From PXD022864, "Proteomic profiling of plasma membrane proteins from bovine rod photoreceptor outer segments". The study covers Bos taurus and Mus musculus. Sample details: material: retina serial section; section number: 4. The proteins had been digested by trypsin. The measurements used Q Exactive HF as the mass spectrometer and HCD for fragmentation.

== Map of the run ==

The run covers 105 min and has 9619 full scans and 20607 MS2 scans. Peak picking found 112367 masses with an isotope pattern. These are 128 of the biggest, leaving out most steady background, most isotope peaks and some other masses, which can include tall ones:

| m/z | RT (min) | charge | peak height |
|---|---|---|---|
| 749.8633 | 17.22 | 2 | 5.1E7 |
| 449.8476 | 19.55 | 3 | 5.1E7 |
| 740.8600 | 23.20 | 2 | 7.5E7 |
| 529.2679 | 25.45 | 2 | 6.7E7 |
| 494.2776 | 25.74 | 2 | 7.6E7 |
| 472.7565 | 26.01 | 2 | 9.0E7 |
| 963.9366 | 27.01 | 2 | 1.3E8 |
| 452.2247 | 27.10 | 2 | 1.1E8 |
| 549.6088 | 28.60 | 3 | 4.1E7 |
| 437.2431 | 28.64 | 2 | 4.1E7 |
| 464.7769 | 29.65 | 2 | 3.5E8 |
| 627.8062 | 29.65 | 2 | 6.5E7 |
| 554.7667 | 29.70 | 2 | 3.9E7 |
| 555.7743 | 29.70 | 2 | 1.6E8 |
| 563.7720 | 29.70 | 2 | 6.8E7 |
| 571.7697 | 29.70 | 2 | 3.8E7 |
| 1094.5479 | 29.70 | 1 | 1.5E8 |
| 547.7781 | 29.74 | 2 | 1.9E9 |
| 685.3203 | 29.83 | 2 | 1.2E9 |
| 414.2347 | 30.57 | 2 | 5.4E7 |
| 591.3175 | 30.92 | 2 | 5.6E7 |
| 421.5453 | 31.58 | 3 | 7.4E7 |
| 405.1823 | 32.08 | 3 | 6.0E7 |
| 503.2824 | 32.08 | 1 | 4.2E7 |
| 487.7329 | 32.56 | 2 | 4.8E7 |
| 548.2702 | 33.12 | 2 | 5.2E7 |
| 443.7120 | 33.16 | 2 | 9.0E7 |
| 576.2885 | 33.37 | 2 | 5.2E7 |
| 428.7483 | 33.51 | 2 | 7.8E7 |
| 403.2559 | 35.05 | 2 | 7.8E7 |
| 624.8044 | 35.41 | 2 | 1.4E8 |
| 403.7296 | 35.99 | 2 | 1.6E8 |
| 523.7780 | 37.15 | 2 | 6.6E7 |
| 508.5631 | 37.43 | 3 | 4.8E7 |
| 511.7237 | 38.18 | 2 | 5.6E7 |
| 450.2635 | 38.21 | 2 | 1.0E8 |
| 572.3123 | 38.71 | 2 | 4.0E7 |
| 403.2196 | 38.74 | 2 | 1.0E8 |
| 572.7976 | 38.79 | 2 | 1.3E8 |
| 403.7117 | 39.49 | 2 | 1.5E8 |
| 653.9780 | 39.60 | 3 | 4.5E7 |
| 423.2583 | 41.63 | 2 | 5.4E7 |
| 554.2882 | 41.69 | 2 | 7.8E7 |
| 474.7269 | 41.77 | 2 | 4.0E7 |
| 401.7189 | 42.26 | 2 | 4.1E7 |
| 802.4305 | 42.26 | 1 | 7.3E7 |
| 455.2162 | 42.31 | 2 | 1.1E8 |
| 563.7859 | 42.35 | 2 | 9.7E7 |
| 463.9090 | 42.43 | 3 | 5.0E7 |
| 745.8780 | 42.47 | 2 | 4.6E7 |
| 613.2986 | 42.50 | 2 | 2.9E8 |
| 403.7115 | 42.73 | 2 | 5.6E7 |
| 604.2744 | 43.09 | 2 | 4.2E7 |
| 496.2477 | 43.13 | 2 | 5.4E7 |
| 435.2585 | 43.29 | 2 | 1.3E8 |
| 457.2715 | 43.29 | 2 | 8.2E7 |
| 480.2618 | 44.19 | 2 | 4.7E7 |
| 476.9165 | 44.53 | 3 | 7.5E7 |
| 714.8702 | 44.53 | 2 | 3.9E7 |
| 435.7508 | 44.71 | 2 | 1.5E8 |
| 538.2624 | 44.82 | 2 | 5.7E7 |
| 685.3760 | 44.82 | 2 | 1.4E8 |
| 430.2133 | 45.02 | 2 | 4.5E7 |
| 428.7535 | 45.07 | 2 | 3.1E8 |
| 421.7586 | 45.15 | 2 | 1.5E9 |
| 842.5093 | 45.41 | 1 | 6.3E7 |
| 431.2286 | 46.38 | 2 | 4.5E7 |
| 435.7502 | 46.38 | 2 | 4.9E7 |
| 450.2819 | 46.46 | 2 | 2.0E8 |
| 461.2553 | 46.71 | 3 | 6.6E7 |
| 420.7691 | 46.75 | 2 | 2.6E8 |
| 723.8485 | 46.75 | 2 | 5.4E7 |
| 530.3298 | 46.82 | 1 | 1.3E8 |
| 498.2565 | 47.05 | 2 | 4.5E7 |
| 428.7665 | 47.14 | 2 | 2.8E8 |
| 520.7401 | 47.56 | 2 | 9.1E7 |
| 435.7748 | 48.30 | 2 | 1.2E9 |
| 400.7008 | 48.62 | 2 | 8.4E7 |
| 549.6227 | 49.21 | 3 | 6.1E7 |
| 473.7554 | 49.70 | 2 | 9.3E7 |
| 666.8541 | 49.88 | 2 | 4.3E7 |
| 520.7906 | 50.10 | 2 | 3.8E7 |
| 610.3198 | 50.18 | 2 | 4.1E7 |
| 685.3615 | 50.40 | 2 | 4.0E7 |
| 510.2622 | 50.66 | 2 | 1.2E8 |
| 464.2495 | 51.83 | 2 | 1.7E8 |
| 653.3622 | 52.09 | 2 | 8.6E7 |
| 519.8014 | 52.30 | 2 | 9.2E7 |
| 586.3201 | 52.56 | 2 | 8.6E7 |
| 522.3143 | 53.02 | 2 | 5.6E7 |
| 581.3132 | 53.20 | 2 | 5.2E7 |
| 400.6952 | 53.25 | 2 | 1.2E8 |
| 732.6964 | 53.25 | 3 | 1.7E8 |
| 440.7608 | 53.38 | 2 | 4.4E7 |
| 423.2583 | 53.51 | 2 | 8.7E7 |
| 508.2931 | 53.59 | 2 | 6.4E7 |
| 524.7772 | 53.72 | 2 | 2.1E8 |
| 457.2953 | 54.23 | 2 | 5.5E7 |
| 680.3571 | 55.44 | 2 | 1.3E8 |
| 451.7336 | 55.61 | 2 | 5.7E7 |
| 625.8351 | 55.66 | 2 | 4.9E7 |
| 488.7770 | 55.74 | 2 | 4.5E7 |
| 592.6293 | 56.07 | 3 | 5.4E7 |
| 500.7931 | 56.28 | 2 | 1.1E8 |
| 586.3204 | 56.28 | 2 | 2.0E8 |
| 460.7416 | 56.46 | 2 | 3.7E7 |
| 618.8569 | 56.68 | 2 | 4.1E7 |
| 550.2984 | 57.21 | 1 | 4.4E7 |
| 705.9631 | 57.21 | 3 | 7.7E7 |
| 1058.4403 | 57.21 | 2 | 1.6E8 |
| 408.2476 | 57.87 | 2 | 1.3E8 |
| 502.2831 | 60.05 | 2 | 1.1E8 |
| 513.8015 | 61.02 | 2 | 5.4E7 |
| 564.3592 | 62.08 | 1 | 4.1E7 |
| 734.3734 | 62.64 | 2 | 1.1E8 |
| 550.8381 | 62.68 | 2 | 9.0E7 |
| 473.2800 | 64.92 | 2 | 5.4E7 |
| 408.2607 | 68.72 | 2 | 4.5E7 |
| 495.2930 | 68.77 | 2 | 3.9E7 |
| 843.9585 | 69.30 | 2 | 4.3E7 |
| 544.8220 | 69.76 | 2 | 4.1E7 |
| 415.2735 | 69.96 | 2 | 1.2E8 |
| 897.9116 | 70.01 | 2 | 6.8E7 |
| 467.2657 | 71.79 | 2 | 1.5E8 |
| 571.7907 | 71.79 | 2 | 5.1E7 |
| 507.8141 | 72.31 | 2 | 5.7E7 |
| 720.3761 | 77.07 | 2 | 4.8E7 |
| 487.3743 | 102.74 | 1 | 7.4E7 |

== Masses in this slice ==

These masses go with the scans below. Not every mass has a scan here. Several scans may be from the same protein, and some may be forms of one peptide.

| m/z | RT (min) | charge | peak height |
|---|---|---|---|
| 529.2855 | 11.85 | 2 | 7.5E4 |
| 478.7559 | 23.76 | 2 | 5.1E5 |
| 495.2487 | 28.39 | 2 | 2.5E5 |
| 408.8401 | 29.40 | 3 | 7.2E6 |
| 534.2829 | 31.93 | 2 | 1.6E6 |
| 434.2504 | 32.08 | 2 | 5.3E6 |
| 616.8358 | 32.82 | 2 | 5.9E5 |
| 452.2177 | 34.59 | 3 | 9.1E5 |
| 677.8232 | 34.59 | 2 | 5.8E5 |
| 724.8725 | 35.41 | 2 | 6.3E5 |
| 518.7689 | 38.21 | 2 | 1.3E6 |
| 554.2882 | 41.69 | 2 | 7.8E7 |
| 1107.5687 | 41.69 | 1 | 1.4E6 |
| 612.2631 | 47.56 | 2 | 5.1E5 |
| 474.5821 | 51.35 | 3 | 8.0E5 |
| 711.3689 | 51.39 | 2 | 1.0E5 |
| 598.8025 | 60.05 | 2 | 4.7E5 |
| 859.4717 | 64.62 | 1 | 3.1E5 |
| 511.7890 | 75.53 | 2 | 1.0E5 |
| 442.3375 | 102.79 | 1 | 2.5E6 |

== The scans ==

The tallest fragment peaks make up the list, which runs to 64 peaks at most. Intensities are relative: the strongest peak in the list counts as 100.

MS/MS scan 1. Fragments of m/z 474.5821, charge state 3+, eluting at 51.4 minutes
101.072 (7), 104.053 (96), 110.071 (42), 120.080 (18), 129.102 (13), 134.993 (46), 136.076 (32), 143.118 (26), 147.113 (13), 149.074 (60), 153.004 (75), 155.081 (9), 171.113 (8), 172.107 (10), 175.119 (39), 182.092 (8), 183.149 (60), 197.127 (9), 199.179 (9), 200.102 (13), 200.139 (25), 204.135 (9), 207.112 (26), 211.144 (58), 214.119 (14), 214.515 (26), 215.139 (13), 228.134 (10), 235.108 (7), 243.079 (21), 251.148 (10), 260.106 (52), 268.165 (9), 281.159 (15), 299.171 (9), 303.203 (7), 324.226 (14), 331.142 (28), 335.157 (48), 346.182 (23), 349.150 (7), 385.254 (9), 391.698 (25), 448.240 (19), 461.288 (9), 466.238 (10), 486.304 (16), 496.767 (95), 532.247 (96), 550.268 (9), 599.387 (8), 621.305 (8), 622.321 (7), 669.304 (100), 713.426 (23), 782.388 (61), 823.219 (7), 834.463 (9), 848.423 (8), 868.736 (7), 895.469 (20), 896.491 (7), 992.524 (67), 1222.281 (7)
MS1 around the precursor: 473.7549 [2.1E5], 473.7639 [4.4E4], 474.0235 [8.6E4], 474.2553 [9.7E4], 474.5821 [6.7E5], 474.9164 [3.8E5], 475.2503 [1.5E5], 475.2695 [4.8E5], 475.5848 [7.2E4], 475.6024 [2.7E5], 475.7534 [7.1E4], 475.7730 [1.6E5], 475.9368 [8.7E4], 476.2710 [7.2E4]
Identified fragments: imm. Q 101.072 | imm. M 104.053 | imm. H 110.071 | AV-CO internal 143.118 | AV internal 171.113 | QA-CO internal 172.107 | y1+ 175.119 | PL-CO internal 183.149 | VP internal 197.127 | QA internal 200.102 | PL internal 211.144 | b2-NH3+ 243.079 | LH internal 251.148 | b2+ 260.106 | AVP internal 268.165 | QAV internal 299.171 | PLL internal 324.226 | b3+ 331.142 | y6++ 335.157 | y3+ 346.182 | y7++ 391.698 | y8++ 448.240 | PLLH internal 461.288 | y9++ 496.767 | y5+ 532.247 | y6+ 669.304 | y7+ 782.388 | y8+ 895.469 | y9+ 992.524
Call: MQAVPLLHGEGNR
Confidence in the match: 65%
Other contenders: MQAVPILHGEGNR (30%)
These differ only by I and L, which have the same mass.
Source protein: Aryl-hydrocarbon-interacting protein-like 1 (Aipl1, Q924K1)

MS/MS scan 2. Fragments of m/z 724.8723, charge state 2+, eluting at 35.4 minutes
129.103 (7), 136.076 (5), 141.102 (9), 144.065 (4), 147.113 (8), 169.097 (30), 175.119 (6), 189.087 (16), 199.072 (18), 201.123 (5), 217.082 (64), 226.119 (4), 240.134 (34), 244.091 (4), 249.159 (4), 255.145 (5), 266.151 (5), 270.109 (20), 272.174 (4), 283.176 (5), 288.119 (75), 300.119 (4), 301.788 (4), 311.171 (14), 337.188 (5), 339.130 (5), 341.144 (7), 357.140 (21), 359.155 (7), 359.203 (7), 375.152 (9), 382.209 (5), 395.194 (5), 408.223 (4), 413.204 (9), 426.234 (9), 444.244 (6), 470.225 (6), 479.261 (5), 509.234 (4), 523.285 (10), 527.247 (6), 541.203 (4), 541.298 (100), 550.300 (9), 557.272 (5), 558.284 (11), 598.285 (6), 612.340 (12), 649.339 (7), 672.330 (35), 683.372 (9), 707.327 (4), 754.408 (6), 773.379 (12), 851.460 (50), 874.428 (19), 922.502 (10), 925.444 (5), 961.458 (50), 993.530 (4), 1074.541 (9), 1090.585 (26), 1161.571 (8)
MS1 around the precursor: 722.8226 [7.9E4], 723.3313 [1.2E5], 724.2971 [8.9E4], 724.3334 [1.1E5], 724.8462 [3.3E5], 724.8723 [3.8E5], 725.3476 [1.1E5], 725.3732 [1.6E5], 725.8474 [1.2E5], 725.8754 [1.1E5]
Identified fragments: y1-H2O+ 129.103 | AP-CO internal 141.102 | y1+ 147.113 | AP internal 169.097 | a2+ 189.087 | b2-H2O+ 199.072 | b2+ 217.082 | AAP internal 240.134 | APP internal 266.151 | b3-H2O+ 270.109 | b3+ 288.119 | AAPA internal 311.171 | PAAP internal 337.188 | b4-H2O+ 341.144 | b4+ 359.155 | PPAE internal 395.194 | PAAPA internal 408.223 | y9++ 426.234 | y4+ 444.244 | PAAPAA internal 479.261 | b6-H2O+ 509.234 | y5-H2O+ 523.285 | b6+ 527.247 | y5+ 541.298 | b7+ 598.285 | y6+ 612.340 | y7+ 683.372 | y8+ 754.408 | y9+ 851.460 | y10+ 922.502 | y11+ 993.530 | y12+ 1090.585
Call: SEAAPAAPAAAPPAEK
Confidence in the match: 99%
Source protein: Histone H1.2 (H1-2, P15864)

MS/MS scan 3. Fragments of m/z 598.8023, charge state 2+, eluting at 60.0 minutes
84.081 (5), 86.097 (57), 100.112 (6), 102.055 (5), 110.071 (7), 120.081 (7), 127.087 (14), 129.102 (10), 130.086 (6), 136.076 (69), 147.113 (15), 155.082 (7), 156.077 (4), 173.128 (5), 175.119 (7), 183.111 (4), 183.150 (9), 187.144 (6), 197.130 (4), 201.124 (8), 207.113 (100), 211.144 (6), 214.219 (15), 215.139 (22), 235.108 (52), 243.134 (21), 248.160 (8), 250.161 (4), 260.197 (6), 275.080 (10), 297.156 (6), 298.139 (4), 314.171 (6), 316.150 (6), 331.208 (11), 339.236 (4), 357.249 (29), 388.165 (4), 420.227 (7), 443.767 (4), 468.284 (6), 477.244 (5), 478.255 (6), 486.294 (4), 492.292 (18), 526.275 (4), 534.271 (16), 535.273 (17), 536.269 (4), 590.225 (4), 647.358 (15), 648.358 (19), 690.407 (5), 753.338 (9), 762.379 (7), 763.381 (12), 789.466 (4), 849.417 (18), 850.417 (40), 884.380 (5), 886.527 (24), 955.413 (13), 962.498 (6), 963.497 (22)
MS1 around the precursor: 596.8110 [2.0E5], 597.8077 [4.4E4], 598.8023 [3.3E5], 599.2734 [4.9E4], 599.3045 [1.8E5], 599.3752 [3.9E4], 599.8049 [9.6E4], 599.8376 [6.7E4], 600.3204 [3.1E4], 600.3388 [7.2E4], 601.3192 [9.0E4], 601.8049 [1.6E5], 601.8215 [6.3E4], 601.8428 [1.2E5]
Identified fragments: imm. K-NH3 84.081 | imm. L/I 86.097 | y1-H2O+ 129.102 | y1-NH3+ 130.086 | imm. Y 136.076 | y1+ 147.113 | LS-CO internal 173.128 | LS-H2O internal 183.111 | LS internal 201.124 | a2+ 207.113 | b2+ 235.108 | y2+ 260.197 | GGC[Carbamidomethyl] internal 275.080 | LSD-H2O internal 298.139 | LSD internal 316.150 | LGGC[Carbamidomethyl] internal 388.165 | y3+ 420.227 | y4+ 477.244 | y5+ 534.271 | y6+ 647.358 | y7+ 762.379 | y8+ 849.417 | y9+ 962.498
Call: AYLSDLGGC[Carbamidomethyl]IK
Confidence in the match: 99%
Source protein: Aldehyde dehydrogenase 1A1 (Aldh1a1, P24549)

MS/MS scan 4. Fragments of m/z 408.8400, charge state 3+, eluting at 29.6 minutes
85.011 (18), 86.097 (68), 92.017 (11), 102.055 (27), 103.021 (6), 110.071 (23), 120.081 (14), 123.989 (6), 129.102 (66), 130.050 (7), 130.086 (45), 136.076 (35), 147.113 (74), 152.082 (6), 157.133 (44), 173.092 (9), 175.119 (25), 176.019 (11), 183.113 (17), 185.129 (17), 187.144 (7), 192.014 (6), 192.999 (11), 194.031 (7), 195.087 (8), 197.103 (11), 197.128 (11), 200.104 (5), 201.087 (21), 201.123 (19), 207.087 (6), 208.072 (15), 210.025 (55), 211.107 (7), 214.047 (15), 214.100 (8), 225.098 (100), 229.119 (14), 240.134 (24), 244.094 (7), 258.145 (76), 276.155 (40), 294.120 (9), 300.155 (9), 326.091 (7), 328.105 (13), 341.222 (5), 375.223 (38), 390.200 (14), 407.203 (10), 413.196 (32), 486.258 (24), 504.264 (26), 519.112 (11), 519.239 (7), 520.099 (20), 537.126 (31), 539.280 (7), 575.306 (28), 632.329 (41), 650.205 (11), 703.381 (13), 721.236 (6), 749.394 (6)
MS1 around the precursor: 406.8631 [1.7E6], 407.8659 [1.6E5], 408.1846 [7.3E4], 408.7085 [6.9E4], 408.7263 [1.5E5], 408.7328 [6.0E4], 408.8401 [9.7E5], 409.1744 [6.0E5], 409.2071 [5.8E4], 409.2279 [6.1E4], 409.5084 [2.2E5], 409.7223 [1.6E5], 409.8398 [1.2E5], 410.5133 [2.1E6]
Identified fragments: none
Call: unassigned

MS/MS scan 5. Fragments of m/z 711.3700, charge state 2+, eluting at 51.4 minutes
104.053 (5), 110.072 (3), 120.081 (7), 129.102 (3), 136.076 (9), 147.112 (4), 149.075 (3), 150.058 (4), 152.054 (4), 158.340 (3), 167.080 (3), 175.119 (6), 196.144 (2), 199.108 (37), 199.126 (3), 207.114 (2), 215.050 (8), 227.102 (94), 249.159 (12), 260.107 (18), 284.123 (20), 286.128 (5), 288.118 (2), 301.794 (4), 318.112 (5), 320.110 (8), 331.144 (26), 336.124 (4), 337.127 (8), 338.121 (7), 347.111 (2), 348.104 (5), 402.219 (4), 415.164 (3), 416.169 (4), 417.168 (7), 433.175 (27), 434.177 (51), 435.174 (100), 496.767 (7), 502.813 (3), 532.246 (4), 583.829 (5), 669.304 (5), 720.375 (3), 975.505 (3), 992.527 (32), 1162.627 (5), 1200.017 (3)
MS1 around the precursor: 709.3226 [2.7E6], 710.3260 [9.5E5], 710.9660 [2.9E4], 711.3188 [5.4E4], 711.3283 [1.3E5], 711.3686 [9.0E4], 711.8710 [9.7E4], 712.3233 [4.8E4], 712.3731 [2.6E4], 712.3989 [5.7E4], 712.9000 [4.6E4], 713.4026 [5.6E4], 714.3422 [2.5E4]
Identified fragments: imm. M 104.053 | imm. H 110.072 | y1+ 175.119 | b2+ 260.107 | b3+ 331.144 | y9++ 496.767 | y5+ 532.246 | y6+ 669.304 | y9-NH3+ 975.505 | y9+ 992.527 | y11+ 1162.627
Call: MQAVPLLHGEGNR
Confidence in the match: 65%
Other contenders: MQAVPILHGEGNR (30%)
These differ only by I and L, which have the same mass.
Source protein: Aryl-hydrocarbon-interacting protein-like 1 (Aipl1, Q924K1)

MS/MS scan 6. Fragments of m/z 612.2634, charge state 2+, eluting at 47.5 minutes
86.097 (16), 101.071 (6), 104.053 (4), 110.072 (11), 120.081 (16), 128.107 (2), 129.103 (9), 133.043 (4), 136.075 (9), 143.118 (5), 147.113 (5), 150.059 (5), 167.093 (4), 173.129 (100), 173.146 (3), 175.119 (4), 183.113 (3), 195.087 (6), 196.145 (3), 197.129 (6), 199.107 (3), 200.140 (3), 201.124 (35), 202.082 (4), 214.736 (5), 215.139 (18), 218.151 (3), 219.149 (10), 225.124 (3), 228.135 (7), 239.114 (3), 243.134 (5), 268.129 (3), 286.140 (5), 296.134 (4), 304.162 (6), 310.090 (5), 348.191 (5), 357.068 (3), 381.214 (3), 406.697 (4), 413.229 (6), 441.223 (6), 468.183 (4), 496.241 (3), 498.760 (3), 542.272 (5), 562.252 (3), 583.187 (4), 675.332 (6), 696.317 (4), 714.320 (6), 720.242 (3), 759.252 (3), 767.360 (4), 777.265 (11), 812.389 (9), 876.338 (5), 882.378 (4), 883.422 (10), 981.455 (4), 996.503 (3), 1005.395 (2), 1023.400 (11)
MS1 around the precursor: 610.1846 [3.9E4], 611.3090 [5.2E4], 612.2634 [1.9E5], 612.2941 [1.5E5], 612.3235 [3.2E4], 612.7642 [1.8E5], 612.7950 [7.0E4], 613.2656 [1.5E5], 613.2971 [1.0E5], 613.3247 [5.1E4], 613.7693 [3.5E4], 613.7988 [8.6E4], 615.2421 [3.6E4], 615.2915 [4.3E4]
Identified fragments: imm. M 104.053 | imm. H 110.072 | imm. F 120.081 | imm. C(cam) 133.043 | y1+ 150.059 | GH-CO internal 167.093 | a2+ 173.129 | b2-H2O+ 183.113 | GH internal 195.087 | b2+ 201.124 | HT internal 239.114 | GHT internal 296.134 | y2+ 310.090 | b3+ 348.191 | FVGH internal 441.223 | y5+ 583.187 | y6+ 720.242 | y7-H2O+ 759.252 | y7+ 777.265 | y8+ 876.338 | y9-H2O+ 1005.395 | y9+ 1023.400
Call: TVFVGHTGDC[Carbamidomethyl]M
Confidence in the match: 99%
Source protein: Guanine nucleotide-binding protein G(I)/G(S)/G(T) subunit beta-3 (Gnb3, Q61011)

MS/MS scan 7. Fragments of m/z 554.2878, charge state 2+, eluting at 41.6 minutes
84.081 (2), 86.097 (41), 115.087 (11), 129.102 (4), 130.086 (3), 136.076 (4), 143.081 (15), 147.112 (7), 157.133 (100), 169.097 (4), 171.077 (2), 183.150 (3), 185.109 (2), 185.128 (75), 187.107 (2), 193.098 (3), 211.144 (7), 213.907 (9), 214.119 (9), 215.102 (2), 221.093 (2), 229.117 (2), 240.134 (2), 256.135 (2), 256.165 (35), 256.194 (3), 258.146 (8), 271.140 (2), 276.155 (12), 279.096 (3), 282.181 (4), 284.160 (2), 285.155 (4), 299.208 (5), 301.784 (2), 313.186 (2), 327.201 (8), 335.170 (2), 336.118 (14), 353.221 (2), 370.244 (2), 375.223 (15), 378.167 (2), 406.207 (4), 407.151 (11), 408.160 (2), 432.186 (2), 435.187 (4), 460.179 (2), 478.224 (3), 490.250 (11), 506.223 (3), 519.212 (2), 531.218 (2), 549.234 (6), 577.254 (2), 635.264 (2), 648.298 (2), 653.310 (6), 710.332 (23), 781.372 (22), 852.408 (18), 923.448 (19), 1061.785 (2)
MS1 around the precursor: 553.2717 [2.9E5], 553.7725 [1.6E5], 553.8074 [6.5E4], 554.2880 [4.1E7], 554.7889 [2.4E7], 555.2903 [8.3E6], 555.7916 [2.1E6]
Identified fragments: imm. K-NH3 84.081 | imm. L/I 86.097 | AA-CO internal 115.087 | y1-H2O+ 129.102 | y1-NH3+ 130.086 | imm. Y 136.076 | AA internal 143.081 | y1+ 147.112 | a2+ 157.133 | b2+ 185.128 | DV-CO internal 187.107 | GY-CO internal 193.098 | AAA internal 214.119 | DV internal 215.102 | GY internal 221.093 | VE internal 229.117 | b3+ 256.165 | y2-H2O+ 258.146 | AAAG internal 271.140 | y2+ 276.155 | YD internal 279.096 | a4+ 299.208 | b4+ 327.201 | GYD internal 336.118 | y3+ 375.223 | YDV internal 378.167 | GYDV internal 435.187 | y4+ 490.250 | y5+ 653.310 | y6+ 710.332 | y7+ 781.372 | y8+ 852.408 | y9+ 923.448
Call: ALAAAGYDVEK
Confidence in the match: 99%
Source protein: Histone H1.2 (H1-2, P15864) (or a close relative)

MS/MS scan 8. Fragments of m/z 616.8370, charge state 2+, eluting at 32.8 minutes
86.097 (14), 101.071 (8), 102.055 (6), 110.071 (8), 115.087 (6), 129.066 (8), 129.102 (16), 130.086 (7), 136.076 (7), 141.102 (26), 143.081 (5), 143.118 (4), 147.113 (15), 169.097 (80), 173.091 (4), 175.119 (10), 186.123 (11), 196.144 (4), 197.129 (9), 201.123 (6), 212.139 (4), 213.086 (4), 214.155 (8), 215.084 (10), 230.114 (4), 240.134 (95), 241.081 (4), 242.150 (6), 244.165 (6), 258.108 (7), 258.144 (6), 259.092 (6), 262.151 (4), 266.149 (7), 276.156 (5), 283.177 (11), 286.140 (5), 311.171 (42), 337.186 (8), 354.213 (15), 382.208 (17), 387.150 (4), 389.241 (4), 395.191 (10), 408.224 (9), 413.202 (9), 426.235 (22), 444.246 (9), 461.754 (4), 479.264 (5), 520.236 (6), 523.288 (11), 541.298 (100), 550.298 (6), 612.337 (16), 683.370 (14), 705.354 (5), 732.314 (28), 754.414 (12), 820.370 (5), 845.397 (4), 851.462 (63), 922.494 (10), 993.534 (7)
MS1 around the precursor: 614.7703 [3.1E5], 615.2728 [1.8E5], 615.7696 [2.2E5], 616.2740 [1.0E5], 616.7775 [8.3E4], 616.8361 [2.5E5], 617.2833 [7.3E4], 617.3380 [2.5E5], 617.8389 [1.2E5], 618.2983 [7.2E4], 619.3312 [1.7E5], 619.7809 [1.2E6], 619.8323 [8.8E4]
Compared with scan 2, the neutral mass is about 216.07 Da lighter. Recurring here: that scan's y5+, y6+, y7+, y8+, y9+, y9++, y10+ and y11+. Shifted by that mass: scan 2's b4+ to 143.081 (b2+ here), b6+ to 311.171 (b4+ here), b7+ to 382.208 (b5+ here).
Identified fragments: imm. E 102.055 | a2+ 115.087 | y1-H2O+ 129.102 | y1-NH3+ 130.086 | AP-CO internal 141.102 | b2+ 143.081 | y1+ 147.113 | AP internal 169.097 | a3+ 212.139 | b3+ 240.134 | y2-H2O+ 258.144 | APP internal 266.149 | y2+ 276.156 | a4+ 283.177 | b4+ 311.171 | PAAP internal 337.186 | a5+ 354.213 | b5+ 382.208 | PPAE internal 395.191 | PAAPA internal 408.224 | y9++ 426.235 | y4+ 444.246 | y10++ 461.754 | b6+ 479.264 | y5-H2O+ 523.288 | y5+ 541.298 | b7+ 550.298 | y6+ 612.337 | y7+ 683.370 | y8+ 754.414 | y9+ 851.462 | y10+ 922.494 | y11+ 993.534
Call: AAPAAPAAAPPAEK
Confidence in the match: 99%
Source protein: Histone H1.2 (H1-2, P15864)

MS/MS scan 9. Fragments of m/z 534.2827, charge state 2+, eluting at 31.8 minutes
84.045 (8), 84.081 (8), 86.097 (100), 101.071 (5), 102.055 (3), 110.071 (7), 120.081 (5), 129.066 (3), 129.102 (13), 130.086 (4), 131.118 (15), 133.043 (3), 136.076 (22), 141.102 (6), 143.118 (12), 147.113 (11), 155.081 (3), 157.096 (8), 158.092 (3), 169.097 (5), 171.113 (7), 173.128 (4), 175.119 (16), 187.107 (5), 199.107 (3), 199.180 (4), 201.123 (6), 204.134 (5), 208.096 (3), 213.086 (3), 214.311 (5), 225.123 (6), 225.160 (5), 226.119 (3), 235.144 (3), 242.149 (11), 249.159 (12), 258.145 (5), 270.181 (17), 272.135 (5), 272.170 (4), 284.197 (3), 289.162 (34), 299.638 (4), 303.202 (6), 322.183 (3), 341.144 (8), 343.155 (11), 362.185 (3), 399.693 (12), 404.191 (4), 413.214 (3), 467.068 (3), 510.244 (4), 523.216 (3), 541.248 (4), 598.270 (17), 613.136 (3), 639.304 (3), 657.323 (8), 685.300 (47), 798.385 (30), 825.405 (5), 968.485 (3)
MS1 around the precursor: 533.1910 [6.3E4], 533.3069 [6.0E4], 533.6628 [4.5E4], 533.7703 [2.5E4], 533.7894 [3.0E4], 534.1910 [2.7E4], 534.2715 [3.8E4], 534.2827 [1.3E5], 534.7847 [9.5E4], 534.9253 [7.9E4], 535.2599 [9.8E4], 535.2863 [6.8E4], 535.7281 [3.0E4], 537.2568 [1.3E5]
Identified fragments: imm. L/I 86.097 | imm. H 110.071 | a2+ 129.102 | GI-CO internal 143.118 | b2+ 157.096 | y1-NH3+ 158.092 | GI internal 171.113 | LS-CO internal 173.128 | y1+ 175.119 | LS internal 201.123 | LSG internal 258.145 | b3+ 270.181 | y2-NH3+ 272.135 | GIL internal 284.197 | y2+ 289.162 | y5++ 299.638 | y6++ 343.155 | y7++ 399.693 | y3+ 404.191 | y4+ 541.248 | y5+ 598.270 | y6+ 685.300 | y7+ 798.385 | y9+ 968.485
Call: VGILSGHDNR
Confidence in the match: 99%
Source protein: Guanine nucleotide-binding protein G(I)/G(S)/G(T) subunit beta-3 (Gnb3, Q61011)

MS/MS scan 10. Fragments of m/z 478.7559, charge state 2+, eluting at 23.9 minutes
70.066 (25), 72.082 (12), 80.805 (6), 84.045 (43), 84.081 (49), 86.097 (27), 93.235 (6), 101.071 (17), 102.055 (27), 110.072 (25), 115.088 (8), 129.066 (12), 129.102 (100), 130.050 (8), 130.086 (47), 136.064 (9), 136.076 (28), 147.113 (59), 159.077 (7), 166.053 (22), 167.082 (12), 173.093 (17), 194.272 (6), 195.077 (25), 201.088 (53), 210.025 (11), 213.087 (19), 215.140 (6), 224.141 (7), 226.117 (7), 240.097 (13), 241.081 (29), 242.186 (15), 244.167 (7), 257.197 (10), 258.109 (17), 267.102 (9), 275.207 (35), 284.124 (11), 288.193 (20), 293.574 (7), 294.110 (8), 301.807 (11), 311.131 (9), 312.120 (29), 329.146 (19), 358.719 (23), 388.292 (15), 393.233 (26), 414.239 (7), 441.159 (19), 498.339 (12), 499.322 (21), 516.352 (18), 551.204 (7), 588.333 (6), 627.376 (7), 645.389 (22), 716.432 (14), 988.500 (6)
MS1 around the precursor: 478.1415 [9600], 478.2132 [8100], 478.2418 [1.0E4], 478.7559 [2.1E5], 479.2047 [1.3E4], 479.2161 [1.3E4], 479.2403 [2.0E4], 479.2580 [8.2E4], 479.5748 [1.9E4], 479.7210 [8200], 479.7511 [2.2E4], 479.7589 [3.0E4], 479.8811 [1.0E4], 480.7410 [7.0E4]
Identified fragments: a1+ 84.045 | imm. K-NH3 84.081 | imm. L/I 86.097 | imm. Q 101.071 | imm. E 102.055 | y1-H2O+ 129.102 | y1-NH3+ 130.086 | y1+ 147.113 | a2+ 213.087 | b2+ 241.081 | y2-H2O+ 257.197 | y2+ 275.207 | a3+ 284.124 | b3-H2O+ 294.110 | b3+ 312.120 | AEQ internal 329.146 | y6++ 358.719 | y3+ 388.292 | y7-H2O++ 414.239 | b4+ 441.159 | y4-H2O+ 498.339 | y4-NH3+ 499.322 | y4+ 516.352 | b5-H2O+ 551.204 | y5-H2O+ 627.376 | y5+ 645.389 | y6+ 716.432
Call: [Gln->pyro-Glu]-QEAEQLKK
Confidence in the match: 99%
Source protein: Guanine nucleotide-binding protein G(I)/G(S)/G(T) subunit beta-3 (Gnb3, Q61011)

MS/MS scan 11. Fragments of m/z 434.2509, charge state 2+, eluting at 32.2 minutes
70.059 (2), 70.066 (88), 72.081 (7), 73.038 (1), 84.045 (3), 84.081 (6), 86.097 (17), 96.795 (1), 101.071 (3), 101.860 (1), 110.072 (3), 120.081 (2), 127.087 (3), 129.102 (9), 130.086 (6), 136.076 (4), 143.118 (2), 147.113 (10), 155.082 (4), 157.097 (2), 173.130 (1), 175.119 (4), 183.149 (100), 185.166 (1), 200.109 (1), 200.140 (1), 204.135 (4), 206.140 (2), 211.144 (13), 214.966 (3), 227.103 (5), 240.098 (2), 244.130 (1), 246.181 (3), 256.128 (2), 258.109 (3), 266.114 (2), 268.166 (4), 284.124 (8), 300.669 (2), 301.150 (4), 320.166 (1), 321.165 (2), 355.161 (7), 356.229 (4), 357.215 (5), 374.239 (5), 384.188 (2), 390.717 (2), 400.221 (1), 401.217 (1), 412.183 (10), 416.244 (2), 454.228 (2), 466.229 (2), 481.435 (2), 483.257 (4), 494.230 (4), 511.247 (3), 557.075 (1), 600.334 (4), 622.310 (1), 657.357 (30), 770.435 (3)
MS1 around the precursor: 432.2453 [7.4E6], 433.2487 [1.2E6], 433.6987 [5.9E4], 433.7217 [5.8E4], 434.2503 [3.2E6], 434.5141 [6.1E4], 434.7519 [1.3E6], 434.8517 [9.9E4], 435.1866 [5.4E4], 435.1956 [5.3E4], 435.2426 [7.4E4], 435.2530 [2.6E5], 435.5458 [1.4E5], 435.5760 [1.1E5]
Identified fragments: imm. P 70.066 | imm. V 72.081 | imm. E-H2O 84.045 | imm. K-NH3 84.081 | imm. L/I 86.097 | imm. Q 101.071 | GP-CO internal 127.087 | y1-H2O+ 129.102 | y1-NH3+ 130.086 | y1+ 147.113 | GP internal 155.082 | a2+ 183.149 | b2+ 211.144 | PE internal 227.103 | EQ-H2O internal 240.098 | y2+ 246.181 | EQ internal 258.109 | GPE-H2O internal 266.114 | b3+ 268.166 | GPE internal 284.124 | y5++ 300.669 | PEQ internal 355.161 | y3-H2O+ 356.229 | y3-NH3+ 357.215 | y3+ 374.239 | GPEQ internal 412.183 | PEQV internal 454.228 | y5+ 600.334 | b6+ 622.310 | y6+ 657.357 | y7+ 770.435
Call: PIGPEQVK
Confidence in the match: 99%
Source protein: Monocarboxylate transporter 1 (Slc16a1, P53986)

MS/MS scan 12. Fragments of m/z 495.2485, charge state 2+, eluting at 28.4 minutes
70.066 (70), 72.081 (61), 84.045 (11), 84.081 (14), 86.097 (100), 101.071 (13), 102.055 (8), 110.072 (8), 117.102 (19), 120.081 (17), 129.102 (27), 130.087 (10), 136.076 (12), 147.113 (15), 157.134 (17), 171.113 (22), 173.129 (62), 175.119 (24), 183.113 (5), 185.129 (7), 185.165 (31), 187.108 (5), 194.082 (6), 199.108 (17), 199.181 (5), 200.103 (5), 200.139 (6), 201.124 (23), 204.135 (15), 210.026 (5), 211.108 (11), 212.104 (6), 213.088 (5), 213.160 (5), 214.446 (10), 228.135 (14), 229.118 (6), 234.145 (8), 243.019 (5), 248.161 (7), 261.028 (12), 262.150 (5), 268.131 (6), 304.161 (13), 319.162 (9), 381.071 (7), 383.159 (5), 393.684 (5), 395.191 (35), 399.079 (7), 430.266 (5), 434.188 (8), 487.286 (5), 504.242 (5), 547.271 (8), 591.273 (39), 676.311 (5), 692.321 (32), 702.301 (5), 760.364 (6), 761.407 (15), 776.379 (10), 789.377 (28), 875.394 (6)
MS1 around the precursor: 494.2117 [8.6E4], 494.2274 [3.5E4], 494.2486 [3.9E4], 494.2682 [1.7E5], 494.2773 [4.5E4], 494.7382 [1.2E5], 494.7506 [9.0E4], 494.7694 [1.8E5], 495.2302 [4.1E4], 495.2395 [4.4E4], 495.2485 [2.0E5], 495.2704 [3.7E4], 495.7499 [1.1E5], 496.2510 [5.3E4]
Identified fragments: imm. P 70.066 | imm. E-H2O 84.045 | imm. L/I 86.097 | imm. E 102.055 | PT-CO internal 171.113 | a2+ 173.129 | y1+ 175.119 | b2-H2O+ 183.113 | PT internal 199.108 | b2+ 201.124 | y2+ 304.161 | y7++ 395.191 | y4+ 504.242 | y5+ 591.273 | y6+ 692.321 | y7+ 789.377
Call: SLPTSAEER
Confidence in the match: 99%
Source protein: Protein PRRC2C (Prrc2c, Q3TLH4)

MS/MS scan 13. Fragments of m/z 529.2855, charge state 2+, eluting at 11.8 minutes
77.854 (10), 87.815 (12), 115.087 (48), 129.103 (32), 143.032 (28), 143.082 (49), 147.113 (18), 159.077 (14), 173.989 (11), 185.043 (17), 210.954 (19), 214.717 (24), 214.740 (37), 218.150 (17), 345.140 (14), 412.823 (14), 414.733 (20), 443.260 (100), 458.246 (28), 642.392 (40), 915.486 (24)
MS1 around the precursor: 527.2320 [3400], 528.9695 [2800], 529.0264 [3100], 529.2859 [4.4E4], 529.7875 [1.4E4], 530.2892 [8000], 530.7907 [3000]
Identified fragments: a2+ 115.087 | y1-H2O+ 129.103 | b2+ 143.082 | y1+ 147.113 | AS internal 159.077 | y2+ 218.150 | ASGE internal 345.140 | y8++ 414.733 | y4+ 443.260 | y9++ 458.246 | y6+ 642.392 | y9+ 915.486
Call: AASGEAKPQAK
Confidence in the match: 99%
Source protein: Histone H1.2 (H1-2, P15864)

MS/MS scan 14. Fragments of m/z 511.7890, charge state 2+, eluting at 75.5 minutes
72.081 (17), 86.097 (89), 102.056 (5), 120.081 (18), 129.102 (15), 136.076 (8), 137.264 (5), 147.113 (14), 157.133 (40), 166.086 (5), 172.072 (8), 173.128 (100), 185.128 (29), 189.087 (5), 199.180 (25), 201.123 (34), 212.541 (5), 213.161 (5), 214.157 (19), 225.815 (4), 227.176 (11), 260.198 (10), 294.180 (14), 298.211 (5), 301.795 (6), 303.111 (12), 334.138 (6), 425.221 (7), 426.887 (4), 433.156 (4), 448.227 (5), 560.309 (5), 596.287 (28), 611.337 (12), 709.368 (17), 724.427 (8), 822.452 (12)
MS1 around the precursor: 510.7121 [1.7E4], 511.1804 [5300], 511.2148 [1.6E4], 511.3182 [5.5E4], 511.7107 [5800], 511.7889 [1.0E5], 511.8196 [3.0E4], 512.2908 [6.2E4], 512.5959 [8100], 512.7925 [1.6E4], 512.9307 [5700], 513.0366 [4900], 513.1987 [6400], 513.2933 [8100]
Identified fragments: imm. L/I 86.097 | imm. F 120.081 | y1-H2O+ 129.102 | y1+ 147.113 | GN internal 172.072 | a2+ 173.128 | II-CO internal 199.180 | b2+ 201.123 | II internal 227.176 | y2+ 294.180 | GNM internal 303.111 | y3+ 425.221 | y5+ 596.287 | y6+ 709.368 | y7+ 822.452
Call: SIIIGNMFK
Confidence in the match: 99%
Source protein: Aryl-hydrocarbon-interacting protein-like 1 (Aipl1, Q924K1)

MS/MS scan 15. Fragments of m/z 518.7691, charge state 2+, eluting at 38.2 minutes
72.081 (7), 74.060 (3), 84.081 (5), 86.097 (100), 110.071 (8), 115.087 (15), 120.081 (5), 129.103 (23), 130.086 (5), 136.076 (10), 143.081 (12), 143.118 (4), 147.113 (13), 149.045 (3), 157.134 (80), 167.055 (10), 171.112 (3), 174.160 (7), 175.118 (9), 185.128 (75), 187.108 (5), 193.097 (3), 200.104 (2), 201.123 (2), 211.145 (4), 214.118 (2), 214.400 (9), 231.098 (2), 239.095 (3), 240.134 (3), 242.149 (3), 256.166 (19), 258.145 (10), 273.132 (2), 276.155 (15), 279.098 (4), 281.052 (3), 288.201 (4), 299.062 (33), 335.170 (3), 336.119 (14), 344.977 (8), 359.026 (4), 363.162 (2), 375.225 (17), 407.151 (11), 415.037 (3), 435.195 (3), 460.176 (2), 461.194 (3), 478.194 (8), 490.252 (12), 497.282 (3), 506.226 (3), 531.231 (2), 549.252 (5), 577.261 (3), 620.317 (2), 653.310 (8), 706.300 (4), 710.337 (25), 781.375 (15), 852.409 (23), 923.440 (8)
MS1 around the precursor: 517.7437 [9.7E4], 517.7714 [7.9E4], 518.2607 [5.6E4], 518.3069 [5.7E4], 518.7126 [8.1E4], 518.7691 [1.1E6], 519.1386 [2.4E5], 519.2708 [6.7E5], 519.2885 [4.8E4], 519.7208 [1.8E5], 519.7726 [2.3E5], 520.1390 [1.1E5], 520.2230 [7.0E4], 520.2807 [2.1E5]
Compared with scan 7, the neutral mass is about 71.04 Da lighter. Recurring here: that scan's y2+, y3+, y4+, y5+, y6+, y7+, y8+ and y9+. Shifted by that mass: that scan's b3+ to 185.128 (b2+ here), b4+ to 256.166 (b3+ here).
Identified fragments: imm. V 72.081 | imm. K-NH3 84.081 | imm. L/I 86.097 | AA-CO internal 115.087 | y1-H2O+ 129.103 | y1-NH3+ 130.086 | imm. Y 136.076 | AA internal 143.081 | y1+ 147.113 | a2+ 157.134 | b2+ 185.128 | AAG internal 200.104 | AAA internal 214.118 | b3+ 256.166 | y2-H2O+ 258.145 | y2+ 276.155 | YD internal 279.098 | GYD internal 336.119 | y3+ 375.225 | y4+ 490.252 | y5+ 653.310 | y6+ 710.337 | y7+ 781.375 | y8+ 852.409 | y9+ 923.440
Call: LAAAGYDVEK
Confidence in the match: 99%
Source protein: Histone H1.2 (H1-2, P15864) (or a close relative)

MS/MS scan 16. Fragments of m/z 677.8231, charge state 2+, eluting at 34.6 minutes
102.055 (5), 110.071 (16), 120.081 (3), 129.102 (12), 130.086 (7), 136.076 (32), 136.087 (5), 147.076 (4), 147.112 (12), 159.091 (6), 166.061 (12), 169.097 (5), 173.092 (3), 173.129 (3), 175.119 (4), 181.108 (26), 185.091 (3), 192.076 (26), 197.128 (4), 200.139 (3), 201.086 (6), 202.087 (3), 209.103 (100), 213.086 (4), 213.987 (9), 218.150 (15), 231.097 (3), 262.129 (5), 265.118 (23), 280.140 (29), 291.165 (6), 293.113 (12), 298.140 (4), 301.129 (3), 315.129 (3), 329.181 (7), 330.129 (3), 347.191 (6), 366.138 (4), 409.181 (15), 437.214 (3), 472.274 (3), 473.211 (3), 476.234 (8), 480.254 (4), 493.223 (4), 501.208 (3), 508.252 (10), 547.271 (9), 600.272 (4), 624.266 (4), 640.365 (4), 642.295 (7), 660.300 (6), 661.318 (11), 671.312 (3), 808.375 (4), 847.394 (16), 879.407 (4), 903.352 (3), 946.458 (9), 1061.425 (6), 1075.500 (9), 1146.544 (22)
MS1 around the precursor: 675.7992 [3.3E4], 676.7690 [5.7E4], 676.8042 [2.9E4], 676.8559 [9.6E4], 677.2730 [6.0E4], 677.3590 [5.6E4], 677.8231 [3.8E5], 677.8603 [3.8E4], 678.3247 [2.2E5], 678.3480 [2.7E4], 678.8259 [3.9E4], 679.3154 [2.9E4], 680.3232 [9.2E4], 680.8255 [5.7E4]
Identified fragments: imm. E 102.055 | imm. H 110.071 | y1-H2O+ 129.102 | y1-NH3+ 130.086 | y1+ 147.112 | imm. W 159.091 | AE-CO internal 173.092 | a2+ 181.108 | y2-H2O+ 200.139 | AE internal 201.086 | b2+ 209.103 | y2+ 218.150 | b3-H2O+ 262.129 | b3+ 280.140 | WN internal 301.129 | NAE internal 315.129 | y3-H2O+ 329.181 | AEE internal 330.129 | y3+ 347.191 | b4+ 409.181 | HAEV internal 437.214 | y4+ 476.234 | a5+ 480.254 | WNAE internal 501.208 | b5+ 508.252 | y5+ 547.271 | y11++ 642.295 | y6+ 661.318 | b7+ 808.375 | y7+ 847.394 | b8+ 879.407 | y8+ 946.458 | y9+ 1075.500 | y10+ 1146.544
Call: AHAEVWNAEEAK
Confidence in the match: 99%
Source protein: Aryl-hydrocarbon-interacting protein-like 1 (Aipl1, Q924K1)

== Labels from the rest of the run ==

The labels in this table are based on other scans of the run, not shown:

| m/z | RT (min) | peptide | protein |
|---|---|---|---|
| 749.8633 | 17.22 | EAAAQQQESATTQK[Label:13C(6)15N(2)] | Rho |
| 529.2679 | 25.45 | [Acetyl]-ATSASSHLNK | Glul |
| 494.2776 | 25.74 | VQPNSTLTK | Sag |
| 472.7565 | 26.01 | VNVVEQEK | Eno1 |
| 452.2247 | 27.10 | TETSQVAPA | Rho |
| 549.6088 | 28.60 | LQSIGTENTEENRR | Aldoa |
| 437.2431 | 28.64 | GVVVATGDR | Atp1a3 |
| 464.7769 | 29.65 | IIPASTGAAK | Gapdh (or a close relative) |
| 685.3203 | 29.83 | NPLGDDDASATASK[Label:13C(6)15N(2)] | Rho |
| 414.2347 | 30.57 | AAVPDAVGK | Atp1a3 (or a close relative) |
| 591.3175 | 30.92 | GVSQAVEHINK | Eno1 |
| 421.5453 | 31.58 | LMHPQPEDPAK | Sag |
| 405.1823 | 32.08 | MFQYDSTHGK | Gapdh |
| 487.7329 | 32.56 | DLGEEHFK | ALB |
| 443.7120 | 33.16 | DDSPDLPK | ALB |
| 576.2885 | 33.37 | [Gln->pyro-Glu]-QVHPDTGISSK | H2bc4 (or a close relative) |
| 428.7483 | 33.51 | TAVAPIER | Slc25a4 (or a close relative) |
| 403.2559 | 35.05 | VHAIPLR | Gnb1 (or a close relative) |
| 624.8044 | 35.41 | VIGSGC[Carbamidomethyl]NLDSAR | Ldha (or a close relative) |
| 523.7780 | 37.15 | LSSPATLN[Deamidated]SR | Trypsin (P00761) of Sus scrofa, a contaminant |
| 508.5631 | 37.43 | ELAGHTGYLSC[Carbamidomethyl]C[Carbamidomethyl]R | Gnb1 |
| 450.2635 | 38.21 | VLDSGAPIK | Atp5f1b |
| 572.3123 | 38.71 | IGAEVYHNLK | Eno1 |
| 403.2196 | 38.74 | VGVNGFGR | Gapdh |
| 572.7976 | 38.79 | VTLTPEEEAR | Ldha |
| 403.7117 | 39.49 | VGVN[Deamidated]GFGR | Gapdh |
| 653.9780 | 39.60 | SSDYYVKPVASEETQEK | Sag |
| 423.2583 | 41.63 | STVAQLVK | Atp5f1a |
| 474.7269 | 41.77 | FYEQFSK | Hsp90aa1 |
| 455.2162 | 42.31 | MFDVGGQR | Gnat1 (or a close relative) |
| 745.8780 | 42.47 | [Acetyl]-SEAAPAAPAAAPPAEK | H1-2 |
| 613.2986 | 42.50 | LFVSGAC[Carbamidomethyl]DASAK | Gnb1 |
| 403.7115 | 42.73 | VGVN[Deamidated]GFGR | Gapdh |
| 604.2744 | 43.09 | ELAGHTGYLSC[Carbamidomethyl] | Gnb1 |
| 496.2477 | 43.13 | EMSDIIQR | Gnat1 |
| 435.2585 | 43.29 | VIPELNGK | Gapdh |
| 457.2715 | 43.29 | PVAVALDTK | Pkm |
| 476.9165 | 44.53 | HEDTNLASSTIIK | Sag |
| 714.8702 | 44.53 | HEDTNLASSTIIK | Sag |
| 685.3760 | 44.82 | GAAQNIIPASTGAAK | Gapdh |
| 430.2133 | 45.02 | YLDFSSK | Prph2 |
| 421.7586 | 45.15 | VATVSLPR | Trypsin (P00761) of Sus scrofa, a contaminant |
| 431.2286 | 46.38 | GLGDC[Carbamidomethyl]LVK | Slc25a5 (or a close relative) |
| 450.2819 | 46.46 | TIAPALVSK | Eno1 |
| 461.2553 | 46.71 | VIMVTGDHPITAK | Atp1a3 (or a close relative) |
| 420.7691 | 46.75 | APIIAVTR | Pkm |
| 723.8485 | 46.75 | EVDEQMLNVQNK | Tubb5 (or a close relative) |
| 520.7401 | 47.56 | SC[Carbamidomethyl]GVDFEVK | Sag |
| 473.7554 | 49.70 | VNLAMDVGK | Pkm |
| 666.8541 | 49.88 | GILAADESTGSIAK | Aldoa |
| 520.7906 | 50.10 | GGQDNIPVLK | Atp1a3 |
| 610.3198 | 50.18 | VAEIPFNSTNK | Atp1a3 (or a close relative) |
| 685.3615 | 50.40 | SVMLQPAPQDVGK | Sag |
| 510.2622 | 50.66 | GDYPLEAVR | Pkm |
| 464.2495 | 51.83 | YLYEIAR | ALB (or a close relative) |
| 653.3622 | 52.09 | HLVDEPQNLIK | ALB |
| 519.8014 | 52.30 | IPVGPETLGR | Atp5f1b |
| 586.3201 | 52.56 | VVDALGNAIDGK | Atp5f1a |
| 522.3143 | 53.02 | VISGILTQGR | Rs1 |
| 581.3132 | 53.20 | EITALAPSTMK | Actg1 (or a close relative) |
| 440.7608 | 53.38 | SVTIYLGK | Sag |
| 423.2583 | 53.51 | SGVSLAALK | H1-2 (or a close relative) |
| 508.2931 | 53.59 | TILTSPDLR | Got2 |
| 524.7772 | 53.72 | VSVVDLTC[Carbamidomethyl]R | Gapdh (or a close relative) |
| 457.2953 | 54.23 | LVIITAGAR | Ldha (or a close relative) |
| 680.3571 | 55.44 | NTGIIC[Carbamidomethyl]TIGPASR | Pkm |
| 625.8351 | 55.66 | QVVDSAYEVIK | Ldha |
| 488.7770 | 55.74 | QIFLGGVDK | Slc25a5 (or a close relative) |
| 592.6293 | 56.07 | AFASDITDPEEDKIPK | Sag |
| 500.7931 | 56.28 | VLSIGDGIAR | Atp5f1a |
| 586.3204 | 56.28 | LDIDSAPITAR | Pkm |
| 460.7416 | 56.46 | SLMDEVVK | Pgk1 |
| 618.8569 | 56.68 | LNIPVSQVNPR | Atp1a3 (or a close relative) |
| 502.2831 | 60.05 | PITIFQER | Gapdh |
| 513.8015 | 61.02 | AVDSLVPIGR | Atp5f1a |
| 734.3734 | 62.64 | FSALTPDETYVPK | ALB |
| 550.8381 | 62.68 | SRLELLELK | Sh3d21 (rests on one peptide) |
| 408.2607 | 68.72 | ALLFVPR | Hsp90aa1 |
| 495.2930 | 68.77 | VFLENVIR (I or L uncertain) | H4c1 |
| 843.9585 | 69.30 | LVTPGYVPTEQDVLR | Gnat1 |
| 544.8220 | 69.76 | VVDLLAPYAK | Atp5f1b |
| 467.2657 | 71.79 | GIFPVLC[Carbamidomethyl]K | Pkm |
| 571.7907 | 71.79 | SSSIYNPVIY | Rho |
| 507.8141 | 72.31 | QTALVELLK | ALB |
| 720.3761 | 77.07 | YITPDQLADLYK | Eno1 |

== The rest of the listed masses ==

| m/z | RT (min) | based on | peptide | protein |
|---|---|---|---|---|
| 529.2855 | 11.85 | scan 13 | AASGEAKPQAK | H1-2 |
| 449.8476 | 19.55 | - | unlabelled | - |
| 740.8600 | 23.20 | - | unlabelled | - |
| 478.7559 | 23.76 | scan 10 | [Gln->pyro-Glu]-QEAEQLKK | Gnb3 |
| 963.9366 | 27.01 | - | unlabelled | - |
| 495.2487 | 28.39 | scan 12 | SLPTSAEER | Prrc2c |
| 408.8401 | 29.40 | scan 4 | unlabelled | - |
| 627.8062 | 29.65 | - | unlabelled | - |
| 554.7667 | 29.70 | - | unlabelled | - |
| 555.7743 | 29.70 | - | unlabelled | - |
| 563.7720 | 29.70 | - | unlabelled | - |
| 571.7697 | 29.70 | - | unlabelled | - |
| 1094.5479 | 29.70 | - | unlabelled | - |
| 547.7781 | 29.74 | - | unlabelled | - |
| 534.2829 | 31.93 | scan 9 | VGILSGHDNR | Gnb3 |
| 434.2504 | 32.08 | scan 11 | PIGPEQVK | Slc16a1 |
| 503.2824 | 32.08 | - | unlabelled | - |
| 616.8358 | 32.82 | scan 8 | AAPAAPAAAPPAEK | H1-2 |
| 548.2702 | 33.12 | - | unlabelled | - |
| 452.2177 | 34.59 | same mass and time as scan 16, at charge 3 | AHAEVWNAEEAK | Aipl1 |
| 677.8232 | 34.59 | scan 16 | AHAEVWNAEEAK | Aipl1 |
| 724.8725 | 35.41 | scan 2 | SEAAPAAPAAAPPAEK | H1-2 |
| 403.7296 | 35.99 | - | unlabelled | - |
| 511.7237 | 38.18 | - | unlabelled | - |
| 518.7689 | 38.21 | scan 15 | LAAAGYDVEK | H1-2 (or a close relative) |
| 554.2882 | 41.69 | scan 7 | ALAAAGYDVEK | H1-2 (or a close relative) |
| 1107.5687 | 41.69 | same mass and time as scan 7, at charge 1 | ALAAAGYDVEK | H1-2 (or a close relative) |
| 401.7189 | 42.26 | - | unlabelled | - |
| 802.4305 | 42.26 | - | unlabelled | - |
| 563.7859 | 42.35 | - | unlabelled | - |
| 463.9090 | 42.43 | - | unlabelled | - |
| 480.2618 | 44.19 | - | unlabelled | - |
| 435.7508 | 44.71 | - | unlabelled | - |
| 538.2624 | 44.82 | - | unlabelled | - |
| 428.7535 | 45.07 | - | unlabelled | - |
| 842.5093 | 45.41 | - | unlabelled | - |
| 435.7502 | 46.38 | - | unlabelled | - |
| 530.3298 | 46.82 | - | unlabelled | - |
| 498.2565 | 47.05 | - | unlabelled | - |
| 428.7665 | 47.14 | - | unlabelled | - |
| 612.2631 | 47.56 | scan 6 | TVFVGHTGDC[Carbamidomethyl]M | Gnb3 |
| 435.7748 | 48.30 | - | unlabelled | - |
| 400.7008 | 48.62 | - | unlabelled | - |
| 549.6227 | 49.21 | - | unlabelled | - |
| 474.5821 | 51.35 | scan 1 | MQAVPLLHGEGNR (I or L uncertain) | Aipl1 |
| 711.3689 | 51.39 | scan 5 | MQAVPLLHGEGNR (I or L uncertain) | Aipl1 |
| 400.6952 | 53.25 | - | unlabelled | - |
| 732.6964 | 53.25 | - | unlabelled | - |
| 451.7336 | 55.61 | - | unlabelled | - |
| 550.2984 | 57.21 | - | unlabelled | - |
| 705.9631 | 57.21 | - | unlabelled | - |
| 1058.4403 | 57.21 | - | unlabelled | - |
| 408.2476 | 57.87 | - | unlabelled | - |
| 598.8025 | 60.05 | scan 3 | AYLSDLGGC[Carbamidomethyl]IK | Aldh1a1 |
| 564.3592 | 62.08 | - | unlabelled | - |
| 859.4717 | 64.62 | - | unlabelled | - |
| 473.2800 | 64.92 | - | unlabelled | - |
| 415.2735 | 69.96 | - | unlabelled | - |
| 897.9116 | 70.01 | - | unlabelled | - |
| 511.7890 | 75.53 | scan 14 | SIIIGNMFK | Aipl1 |
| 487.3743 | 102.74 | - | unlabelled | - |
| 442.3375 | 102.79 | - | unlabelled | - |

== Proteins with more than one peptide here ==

- Scans 1, 5, 14 and 16: 3 peptides of Aryl-hydrocarbon-interacting protein-like 1 (Aipl1, Q924K1). These scans cover residues 60-68, 175-187 and 273-284 of its 328 residues.
- Scans 2, 7, 8, 13 and 15: 5 peptides of Histone H1.2 (H1-2, P15864). These scans cover residues 2-17, 65-75 and 111-121 of its 212 residues. 2 of the peptides could also come from a close relative.
- Scans 6, 9 and 10: 3 peptides of Guanine nucleotide-binding protein G(I)/G(S)/G(T) subunit beta-3 (Gnb3, Q61011). These scans cover residues 9-16, 178-188 and 305-314 of its 340 residues.